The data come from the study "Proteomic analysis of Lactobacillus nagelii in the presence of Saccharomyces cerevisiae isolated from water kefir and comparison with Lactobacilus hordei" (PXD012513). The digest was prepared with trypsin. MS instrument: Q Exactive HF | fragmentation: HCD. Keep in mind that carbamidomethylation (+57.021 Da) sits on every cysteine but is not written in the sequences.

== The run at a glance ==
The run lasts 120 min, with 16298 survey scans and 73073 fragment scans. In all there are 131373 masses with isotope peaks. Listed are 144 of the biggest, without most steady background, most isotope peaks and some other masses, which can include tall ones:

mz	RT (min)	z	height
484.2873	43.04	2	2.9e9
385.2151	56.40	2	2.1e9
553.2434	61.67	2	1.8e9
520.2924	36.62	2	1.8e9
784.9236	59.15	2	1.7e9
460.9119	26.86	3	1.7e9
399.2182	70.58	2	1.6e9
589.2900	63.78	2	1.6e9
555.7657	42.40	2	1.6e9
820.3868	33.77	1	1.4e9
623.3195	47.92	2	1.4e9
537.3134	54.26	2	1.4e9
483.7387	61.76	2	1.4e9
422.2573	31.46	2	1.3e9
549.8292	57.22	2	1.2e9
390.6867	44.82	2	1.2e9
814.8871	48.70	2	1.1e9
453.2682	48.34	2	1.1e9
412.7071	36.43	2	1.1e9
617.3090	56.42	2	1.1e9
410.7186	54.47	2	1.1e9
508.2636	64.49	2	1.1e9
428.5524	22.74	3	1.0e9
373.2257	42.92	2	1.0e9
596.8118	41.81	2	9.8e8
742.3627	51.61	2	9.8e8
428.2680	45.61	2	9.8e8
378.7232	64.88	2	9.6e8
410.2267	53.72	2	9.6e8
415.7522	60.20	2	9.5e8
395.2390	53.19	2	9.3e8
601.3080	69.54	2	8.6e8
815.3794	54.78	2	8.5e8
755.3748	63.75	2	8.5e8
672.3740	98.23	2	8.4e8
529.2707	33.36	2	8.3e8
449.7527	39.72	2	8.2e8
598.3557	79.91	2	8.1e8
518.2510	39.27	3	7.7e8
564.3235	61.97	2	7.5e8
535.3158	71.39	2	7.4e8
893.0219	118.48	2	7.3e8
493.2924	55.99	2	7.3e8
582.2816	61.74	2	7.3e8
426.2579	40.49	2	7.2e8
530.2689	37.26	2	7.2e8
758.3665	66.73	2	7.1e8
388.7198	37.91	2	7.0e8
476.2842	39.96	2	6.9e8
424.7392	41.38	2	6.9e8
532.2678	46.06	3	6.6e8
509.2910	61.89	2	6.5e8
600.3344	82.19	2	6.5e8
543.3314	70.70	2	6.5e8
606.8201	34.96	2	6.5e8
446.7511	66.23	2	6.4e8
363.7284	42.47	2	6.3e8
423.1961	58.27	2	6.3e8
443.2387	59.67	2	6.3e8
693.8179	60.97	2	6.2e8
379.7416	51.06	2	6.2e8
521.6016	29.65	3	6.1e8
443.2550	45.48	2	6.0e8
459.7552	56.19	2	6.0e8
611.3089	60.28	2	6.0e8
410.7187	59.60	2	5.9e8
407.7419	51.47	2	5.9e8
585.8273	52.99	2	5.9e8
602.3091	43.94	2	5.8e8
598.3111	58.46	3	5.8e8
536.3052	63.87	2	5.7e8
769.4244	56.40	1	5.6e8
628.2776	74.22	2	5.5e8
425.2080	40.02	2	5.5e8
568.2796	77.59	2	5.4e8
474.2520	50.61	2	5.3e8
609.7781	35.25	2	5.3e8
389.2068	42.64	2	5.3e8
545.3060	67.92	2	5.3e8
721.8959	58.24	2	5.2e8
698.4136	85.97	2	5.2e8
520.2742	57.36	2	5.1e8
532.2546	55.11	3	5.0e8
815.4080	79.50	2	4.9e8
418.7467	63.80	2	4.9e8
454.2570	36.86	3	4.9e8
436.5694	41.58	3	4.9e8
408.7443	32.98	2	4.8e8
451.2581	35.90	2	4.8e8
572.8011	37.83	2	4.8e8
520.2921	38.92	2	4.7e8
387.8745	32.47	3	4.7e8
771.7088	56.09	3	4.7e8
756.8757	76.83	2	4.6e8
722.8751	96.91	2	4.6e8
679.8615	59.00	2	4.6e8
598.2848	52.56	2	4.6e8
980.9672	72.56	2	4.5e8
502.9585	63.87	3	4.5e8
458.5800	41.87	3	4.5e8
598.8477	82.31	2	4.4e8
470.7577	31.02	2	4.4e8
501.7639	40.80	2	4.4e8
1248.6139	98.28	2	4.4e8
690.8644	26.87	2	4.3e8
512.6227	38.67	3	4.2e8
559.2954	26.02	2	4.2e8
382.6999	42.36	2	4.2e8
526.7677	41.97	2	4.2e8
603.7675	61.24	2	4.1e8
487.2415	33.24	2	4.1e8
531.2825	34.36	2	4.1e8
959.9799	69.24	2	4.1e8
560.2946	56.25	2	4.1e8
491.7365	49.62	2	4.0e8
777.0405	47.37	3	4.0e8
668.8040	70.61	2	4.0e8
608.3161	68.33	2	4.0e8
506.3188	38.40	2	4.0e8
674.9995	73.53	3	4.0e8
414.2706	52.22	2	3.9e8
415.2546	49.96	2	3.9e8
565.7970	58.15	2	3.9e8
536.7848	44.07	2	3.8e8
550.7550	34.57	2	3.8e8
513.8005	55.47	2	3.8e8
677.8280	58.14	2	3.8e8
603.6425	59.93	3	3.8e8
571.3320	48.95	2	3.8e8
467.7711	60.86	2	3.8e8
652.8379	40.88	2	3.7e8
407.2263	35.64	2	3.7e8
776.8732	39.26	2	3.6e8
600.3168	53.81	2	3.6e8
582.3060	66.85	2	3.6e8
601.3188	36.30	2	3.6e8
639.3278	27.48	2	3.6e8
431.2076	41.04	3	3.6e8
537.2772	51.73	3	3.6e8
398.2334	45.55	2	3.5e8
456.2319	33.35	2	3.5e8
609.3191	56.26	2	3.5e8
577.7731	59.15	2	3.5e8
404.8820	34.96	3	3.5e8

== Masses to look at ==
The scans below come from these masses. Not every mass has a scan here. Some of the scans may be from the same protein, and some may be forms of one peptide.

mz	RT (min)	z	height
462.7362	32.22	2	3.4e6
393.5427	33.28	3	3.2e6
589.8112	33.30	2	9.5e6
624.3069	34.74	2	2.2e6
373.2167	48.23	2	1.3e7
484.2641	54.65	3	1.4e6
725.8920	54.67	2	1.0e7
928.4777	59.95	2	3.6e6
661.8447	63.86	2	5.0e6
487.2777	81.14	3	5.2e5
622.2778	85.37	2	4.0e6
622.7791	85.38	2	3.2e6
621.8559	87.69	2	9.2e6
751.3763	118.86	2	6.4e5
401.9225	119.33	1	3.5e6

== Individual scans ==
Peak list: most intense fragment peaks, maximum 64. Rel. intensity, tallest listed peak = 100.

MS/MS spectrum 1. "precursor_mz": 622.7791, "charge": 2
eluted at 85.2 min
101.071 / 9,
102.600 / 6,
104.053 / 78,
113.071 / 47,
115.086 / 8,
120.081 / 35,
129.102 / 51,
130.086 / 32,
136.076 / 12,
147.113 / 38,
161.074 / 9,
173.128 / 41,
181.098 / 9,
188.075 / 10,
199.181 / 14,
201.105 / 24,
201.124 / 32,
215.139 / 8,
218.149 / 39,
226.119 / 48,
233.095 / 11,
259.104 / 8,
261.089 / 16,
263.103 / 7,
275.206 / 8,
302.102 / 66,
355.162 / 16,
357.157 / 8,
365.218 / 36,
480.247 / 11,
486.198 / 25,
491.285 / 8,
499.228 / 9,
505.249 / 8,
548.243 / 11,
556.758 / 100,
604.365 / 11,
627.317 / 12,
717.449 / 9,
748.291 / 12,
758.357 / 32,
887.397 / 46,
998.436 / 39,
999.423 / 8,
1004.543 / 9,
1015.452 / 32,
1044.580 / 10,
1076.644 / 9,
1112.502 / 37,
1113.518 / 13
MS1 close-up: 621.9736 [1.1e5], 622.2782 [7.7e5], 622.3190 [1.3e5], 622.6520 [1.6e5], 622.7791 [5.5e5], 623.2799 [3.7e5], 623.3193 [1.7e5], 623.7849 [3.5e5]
Peak assignments:
147.113	y1 +K
218.149	y2 +A
365.218	y3 +F
480.247	y4 +D
627.317	y5 +F
758.357	y6 +M
887.397	y7 +E
1015.452	y8 +Q
1112.502	y9 +P
556.758	y9^2
357.157	b3 +MPQ
486.198	b4 +E
129.102	y1-H2O
130.086	y1-NH3
201.124	y2-NH3
998.436	y8-NH3
499.228	y8-H2O^2
548.243	y9-NH3^2
201.105	a2
226.119	int PQ
233.095	int EM-CO
261.089	int EM
263.103	int FD
355.162	int PQE
748.291	int PQEMFD
101.071	Imm-Q
104.053	Imm-M
120.081	Imm-F
Peptide: MPQEMFDFAK at M+1
Confidence: 99%
From: N5-carboxyaminoimidazole ribonucleotide mutase (purE, A0A3S6QRV1, Liquorilactobacillus hordei)

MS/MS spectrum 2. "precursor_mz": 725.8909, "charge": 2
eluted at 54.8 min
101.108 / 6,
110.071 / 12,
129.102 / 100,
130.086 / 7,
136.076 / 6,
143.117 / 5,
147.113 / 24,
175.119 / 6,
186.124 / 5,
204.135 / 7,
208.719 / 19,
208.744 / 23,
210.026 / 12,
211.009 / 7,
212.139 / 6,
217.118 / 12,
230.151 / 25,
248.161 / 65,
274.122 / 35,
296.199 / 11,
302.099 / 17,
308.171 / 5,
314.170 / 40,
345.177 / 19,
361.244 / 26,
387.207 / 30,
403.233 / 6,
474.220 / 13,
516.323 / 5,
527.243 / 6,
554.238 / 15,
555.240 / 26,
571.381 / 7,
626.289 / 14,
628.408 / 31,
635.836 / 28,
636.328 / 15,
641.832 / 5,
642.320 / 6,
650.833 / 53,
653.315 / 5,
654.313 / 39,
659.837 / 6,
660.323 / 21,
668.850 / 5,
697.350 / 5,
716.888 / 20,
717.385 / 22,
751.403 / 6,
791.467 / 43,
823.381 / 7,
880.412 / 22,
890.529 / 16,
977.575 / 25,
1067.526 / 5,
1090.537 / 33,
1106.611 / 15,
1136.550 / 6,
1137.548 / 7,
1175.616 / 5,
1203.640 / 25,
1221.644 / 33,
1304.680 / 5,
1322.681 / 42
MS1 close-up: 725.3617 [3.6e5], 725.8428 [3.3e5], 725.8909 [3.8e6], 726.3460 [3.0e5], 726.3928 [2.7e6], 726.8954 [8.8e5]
Peak assignments:
147.113	y1 +K
248.161	y2 +T
361.244	y3 +I
571.381	y5 +PI
628.408	y6 +G
791.467	y7 +Y
890.529	y8 +V
977.575	y9 +S
1106.611	y10 +E
1221.644	y11 +D
1322.681	y12 +T
230.151	b2 +KT
345.177	b3 +D
474.220	b4 +E
660.323	b6 +SV
823.381	b7 +Y
880.412	b8 +G
1090.537	b10 +PI
1203.640	b11 +I
1304.680	b12 +T
129.102	y1-H2O
130.086	y1-NH3
212.139	b2-H2O
642.320	b6-H2O
101.108	a1
716.888	precursor-H2O^2
717.385	precursor-NH3^2
136.076	Imm-Y
Peptide: KTDESVYGPIITK
Confidence: 99%
From: PTS fructose transporter subunit IID (BSQ49_12460, A0A3S6QSI4, Liquorilactobacillus hordei)

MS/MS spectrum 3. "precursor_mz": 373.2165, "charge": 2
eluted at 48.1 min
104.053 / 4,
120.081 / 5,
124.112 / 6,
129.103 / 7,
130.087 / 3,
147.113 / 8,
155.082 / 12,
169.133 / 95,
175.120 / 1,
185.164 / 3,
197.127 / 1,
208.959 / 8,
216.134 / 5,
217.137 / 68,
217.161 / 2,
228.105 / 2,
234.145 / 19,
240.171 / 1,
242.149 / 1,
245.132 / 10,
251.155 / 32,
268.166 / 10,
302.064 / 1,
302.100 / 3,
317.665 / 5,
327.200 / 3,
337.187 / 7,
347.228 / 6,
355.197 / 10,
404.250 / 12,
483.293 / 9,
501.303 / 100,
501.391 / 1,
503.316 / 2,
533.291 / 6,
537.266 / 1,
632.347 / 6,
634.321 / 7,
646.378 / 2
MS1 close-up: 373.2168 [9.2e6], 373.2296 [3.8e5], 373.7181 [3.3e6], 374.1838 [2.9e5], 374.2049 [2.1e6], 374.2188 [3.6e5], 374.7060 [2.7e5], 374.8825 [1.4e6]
Peak assignments:
147.113	y1 +K
234.145	y2 +S
347.228	y3 +L
404.250	y4 +G
501.303	y5 +P
251.155	y5^2
632.347	y6 +M
245.132	b2 +LM
129.103	y1-H2O
130.087	y1-NH3
216.134	y2-H2O
483.293	y5-H2O
242.149	y5-H2O^2
217.137	a2
155.082	int PG
268.166	int PGL
355.197	int PGLS
104.053	Imm-M
Peptide: LMPGLSK
Confidence: 99%
From: Cell division protein ZapA (BSQ49_03715, A0A3Q8CYB3, Liquorilactobacillus hordei)

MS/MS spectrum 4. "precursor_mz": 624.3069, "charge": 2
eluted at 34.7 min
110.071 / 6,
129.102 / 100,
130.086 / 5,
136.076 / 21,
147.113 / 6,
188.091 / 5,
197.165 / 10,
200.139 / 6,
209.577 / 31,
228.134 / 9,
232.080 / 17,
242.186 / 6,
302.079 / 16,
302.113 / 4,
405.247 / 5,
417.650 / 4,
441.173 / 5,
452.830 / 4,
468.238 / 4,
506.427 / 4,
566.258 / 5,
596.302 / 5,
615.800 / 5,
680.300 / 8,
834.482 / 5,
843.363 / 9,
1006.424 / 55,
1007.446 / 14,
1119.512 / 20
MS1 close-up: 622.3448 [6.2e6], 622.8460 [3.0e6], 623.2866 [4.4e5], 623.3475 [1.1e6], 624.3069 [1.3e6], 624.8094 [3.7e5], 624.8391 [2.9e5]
Peak assignments:
147.113	y1 +K
566.258	y5
680.300	y6 +N
843.363	y7 +Y
1006.424	y8 +Y
1119.512	y9 +I
242.186	b2 +KI
405.247	b3 +Y
129.102	y1-H2O
130.086	y1-NH3
615.800	precursor-NH3^2
441.173	int YYN
136.076	Imm-Y
Peptide: KIYYNMSNSK
Confidence: 99%
From: Probable potassium transport system protein Kup (kup, A0A3Q8CD47, Liquorilactobacillus hordei)

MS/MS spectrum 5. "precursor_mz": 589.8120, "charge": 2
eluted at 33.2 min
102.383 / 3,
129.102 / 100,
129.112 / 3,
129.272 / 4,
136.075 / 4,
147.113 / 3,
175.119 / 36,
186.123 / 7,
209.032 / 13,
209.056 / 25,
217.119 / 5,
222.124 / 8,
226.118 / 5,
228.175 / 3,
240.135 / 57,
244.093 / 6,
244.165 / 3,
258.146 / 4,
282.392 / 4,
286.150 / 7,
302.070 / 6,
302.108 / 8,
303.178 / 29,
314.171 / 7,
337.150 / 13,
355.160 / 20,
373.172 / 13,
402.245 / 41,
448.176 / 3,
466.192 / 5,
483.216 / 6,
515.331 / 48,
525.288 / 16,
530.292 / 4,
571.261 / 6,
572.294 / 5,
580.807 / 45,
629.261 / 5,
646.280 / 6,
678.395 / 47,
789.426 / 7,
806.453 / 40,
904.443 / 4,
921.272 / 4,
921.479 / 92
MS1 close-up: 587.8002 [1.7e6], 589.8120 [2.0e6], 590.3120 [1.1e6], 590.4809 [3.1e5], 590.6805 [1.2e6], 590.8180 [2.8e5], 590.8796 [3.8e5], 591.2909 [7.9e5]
Peak assignments:
175.119	y1 +R
303.178	y2 +Q
402.245	y3 +V
515.331	y4 +L
678.395	y5 +Y
806.453	y6 +Q
921.479	y7 +D
525.288	y8^2 +K
258.146	b2 +EK
373.172	b3 +D
286.150	y2-NH3
789.426	y6-NH3
240.135	b2-H2O
355.160	b3-H2O
483.216	b4-H2O
646.280	b5-H2O
580.807	precursor-H2O^2
244.093	int DQ
129.112	Imm-R
136.075	Imm-Y
Peptide: EKDQYLVQR
Confidence: 99%
From: Probable potassium transport system protein Kup (kup, A0A3Q8CD47, Liquorilactobacillus hordei)

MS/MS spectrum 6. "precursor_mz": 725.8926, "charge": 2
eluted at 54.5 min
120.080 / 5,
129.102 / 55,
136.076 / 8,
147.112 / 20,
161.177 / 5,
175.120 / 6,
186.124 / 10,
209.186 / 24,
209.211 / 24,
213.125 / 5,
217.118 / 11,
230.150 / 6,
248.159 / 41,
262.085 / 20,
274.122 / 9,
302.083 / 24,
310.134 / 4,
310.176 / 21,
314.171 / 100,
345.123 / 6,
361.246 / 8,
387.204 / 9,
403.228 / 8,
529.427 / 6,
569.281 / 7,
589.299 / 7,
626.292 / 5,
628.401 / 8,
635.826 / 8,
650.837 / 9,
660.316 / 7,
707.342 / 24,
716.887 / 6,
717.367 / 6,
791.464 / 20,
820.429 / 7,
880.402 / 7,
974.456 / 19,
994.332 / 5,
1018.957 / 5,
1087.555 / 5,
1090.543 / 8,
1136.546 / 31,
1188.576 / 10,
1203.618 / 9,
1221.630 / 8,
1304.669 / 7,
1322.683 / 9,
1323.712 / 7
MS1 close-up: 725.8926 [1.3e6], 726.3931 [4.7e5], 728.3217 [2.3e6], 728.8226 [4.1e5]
The same precursor as scan 2 and at about the same time. Shared peaks include scan 2's b12, y1, y2, y3, y6, y7, y11 and y12.
Peak assignments:
147.112	y1 +K
248.159	y2 +T
361.246	y3 +I
628.401	y6 +GPI
791.464	y7 +Y
1221.630	y11
1322.683	y12 +T
230.150	b2 +KT
660.316	b6
880.402	b8 +YG
1090.543	b10 +PI
1203.618	b11 +I
1304.669	b12 +T
129.102	y1-H2O
213.125	b2-NH3
716.887	precursor-H2O^2
136.076	Imm-Y
Peptide: KTDESVYGPIITK
Confidence: 99%
From: PTS fructose transporter subunit IID (BSQ49_12460, A0A3S6QSI4, Liquorilactobacillus hordei)

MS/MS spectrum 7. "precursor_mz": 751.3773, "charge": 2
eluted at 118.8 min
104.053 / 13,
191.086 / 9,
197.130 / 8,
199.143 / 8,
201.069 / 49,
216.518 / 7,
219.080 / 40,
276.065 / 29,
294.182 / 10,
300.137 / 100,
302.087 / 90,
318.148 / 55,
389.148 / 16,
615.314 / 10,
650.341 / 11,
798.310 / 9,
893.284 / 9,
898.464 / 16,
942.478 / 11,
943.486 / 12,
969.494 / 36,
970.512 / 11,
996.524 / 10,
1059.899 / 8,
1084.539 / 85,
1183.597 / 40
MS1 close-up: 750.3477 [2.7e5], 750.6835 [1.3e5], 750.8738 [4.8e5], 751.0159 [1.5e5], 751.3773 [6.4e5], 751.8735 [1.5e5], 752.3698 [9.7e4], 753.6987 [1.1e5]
Peak assignments: none made
Peptide: unassigned

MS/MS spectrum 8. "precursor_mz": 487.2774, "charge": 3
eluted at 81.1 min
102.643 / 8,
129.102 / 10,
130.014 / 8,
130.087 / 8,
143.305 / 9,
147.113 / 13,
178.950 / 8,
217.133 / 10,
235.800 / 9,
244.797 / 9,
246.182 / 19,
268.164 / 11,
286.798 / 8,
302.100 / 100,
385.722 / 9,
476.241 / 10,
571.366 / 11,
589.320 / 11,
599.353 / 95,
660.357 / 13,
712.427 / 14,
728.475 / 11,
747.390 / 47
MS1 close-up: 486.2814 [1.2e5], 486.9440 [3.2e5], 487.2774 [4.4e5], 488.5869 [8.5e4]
Peak assignments: none made
Peptide: no reliable match

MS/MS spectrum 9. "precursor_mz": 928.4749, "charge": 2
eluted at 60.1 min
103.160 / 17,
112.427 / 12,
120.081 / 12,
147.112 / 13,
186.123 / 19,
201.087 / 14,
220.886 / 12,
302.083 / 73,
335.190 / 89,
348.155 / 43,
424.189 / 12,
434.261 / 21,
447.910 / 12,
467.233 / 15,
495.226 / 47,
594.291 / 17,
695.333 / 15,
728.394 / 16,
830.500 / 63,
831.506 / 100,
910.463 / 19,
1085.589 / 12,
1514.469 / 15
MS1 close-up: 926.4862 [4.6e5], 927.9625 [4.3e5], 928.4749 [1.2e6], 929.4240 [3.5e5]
Peak assignments: none made
Peptide: not identified

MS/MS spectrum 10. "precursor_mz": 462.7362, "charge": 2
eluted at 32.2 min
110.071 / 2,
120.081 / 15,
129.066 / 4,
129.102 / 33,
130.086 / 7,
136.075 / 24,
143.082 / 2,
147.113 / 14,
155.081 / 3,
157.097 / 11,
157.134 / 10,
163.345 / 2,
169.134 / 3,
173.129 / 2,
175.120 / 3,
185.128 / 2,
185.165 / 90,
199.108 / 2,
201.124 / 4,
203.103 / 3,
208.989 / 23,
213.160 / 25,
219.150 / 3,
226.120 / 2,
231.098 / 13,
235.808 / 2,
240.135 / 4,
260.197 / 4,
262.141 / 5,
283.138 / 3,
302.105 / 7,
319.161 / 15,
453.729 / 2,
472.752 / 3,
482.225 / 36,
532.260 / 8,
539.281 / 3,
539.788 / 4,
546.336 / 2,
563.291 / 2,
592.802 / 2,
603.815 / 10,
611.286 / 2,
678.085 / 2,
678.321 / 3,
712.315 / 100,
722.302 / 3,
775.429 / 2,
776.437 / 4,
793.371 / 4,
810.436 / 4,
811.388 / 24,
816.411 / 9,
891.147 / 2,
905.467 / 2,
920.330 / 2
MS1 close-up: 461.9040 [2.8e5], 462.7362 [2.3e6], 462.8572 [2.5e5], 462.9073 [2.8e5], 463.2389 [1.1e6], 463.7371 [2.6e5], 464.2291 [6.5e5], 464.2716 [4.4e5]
Peak assignments:
147.113	y1 +K
262.141	y2 +D
319.161	y3 +G
482.225	y4 +Y
712.315	y6 +TE
811.388	y7 +V
213.160	b2 +IV
129.102	y1-H2O
130.086	y1-NH3
793.371	y7-H2O
185.165	a2
453.729	precursor-H2O^2
173.129	int VT-CO
201.124	int VT
203.103	int TE-CO
231.098	int TE
136.075	Imm-Y
Peptide: IVTEYGDK
Confidence: 99%
From: PTS fructose transporter subunit IID (BSQ49_12460, A0A3S6QSI4, Liquorilactobacillus hordei)

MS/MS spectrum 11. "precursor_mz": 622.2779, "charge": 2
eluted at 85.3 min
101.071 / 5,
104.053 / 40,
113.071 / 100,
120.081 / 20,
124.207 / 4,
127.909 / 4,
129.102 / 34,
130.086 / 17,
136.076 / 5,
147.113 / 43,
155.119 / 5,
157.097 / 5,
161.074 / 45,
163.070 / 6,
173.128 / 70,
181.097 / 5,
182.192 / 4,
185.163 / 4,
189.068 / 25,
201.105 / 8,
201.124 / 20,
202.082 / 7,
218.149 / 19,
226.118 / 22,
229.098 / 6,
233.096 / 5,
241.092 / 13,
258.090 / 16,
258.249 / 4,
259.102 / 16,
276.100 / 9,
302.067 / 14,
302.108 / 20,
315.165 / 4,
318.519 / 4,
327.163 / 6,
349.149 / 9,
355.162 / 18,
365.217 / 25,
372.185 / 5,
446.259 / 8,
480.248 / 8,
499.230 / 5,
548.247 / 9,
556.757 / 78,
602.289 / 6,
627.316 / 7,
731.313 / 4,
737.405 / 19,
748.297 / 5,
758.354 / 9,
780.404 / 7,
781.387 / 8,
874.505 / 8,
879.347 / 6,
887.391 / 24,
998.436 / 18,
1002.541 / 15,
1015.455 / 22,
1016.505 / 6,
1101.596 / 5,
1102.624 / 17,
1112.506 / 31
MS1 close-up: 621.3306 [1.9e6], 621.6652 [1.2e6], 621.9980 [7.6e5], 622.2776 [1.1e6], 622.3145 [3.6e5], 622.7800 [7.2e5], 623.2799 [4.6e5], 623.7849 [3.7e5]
Peak assignments:
147.113	y1 +K
218.149	y2 +A
365.217	y3 +F
480.248	y4 +D
627.316	y5 +F
758.354	y6 +M
887.391	y7 +E
1015.455	y8 +Q
1112.506	y9 +P
556.757	y9^2
229.098	b2 +MP
879.347	b7
129.102	y1-H2O
130.086	y1-NH3
201.124	y2-NH3
998.436	y8-NH3
499.230	y8-H2O^2
548.247	y9-NH3^2
201.105	a2
226.118	int PQ
355.162	int PQE
748.297	int PQEMFD
101.071	Imm-Q
104.053	Imm-M
120.081	Imm-F
Peptide: MPQEMFDFAK
Confidence: 99%
From: N5-carboxyaminoimidazole ribonucleotide mutase (purE, A0A3S6QRV1, Liquorilactobacillus hordei)

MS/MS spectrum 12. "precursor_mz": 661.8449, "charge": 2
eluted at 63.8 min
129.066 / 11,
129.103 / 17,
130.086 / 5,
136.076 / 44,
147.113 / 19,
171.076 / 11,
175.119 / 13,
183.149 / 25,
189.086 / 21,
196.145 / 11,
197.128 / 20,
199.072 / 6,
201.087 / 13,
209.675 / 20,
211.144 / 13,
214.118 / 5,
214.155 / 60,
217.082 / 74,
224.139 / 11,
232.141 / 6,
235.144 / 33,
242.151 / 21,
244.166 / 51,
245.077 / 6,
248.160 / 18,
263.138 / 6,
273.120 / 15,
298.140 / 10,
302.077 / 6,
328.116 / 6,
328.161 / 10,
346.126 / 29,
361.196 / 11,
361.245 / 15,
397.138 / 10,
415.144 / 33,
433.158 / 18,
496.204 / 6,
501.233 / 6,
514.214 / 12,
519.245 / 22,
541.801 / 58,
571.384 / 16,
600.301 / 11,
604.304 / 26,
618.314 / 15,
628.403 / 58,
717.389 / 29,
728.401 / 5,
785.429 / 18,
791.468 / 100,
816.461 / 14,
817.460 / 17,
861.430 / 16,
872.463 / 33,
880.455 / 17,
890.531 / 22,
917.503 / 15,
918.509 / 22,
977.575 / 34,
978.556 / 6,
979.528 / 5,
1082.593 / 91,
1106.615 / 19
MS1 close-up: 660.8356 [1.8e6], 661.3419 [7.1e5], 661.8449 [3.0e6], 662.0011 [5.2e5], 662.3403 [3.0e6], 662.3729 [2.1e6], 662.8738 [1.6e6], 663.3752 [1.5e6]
Against scan 2, this peptide measures about 128.09 Da lighter. Shared peaks include that scan's y2, y3, y5, y6, y7, y8, y9 and y10. Shifted by that mass: scan 2's b3 to 217.082 (b2 here), b4 to 346.126 (b3 here).
Peak assignments:
147.113	y1 +K
248.160	y2 +T
361.245	y3 +I
571.384	y5 +PI
628.403	y6 +G
791.468	y7 +Y
890.531	y8 +V
977.575	y9 +S
1106.615	y10 +E
217.082	b2 +TD
346.126	b3 +E
433.158	b4 +S
129.103	y1-H2O
130.086	y1-NH3
199.072	b2-H2O
328.116	b3-H2O
415.144	b4-H2O
514.214	b5-H2O
189.086	a2
136.076	Imm-Y
Peptide: TDESVYGPIITK
Confidence: 99%
From: PTS fructose transporter subunit IID (BSQ49_12460, A0A3S6QSI4, Liquorilactobacillus hordei)
Probable second peptide in the scan: ASNMTVIGEVSGR (2+), giving y1 175.119, y2 232.141, b3 273.120, y6 604.304, y7 717.389, y8 816.461, y9 917.503

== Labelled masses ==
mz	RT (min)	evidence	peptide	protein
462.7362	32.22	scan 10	IVTEYGDK	PTS fructose transporter subunit IID (A0A3S6QSI4)
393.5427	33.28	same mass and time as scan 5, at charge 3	EKDQYLVQR	kup
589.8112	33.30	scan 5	EKDQYLVQR	kup
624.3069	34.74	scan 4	KIYYNMSNSK	kup
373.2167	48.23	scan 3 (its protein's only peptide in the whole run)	LMPGLSK	Cell division protein ZapA (A0A3Q8CYB3) (rests on one peptide)
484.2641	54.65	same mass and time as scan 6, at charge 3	KTDESVYGPIITK	PTS fructose transporter subunit IID (A0A3S6QSI4)
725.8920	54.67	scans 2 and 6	KTDESVYGPIITK	PTS fructose transporter subunit IID (A0A3S6QSI4)
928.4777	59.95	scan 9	unassigned	-
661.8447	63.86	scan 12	TDESVYGPIITK	PTS fructose transporter subunit IID (A0A3S6QSI4)
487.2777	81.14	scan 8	unassigned	-
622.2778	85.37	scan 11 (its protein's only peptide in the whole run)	MPQEMFDFAK	purE (rests on one peptide)
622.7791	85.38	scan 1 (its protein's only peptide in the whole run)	MPQEMFDFAK at M+1	purE (rests on one peptide)
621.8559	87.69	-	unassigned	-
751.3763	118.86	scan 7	unassigned	-
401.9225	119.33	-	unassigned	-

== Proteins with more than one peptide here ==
- Scans 2, 6, 10 and 12: 3 peptides of PTS fructose transporter subunit IID (BSQ49_12460, A0A3S6QSI4, Liquorilactobacillus hordei). These scans cover residues 4-16 and 172-179 of its 272 residues.
- Scans 4 and 5: 2 peptides of Probable potassium transport system protein Kup (kup, A0A3Q8CD47, Liquorilactobacillus hordei). These scans cover residues 657-675 of its 678 residues.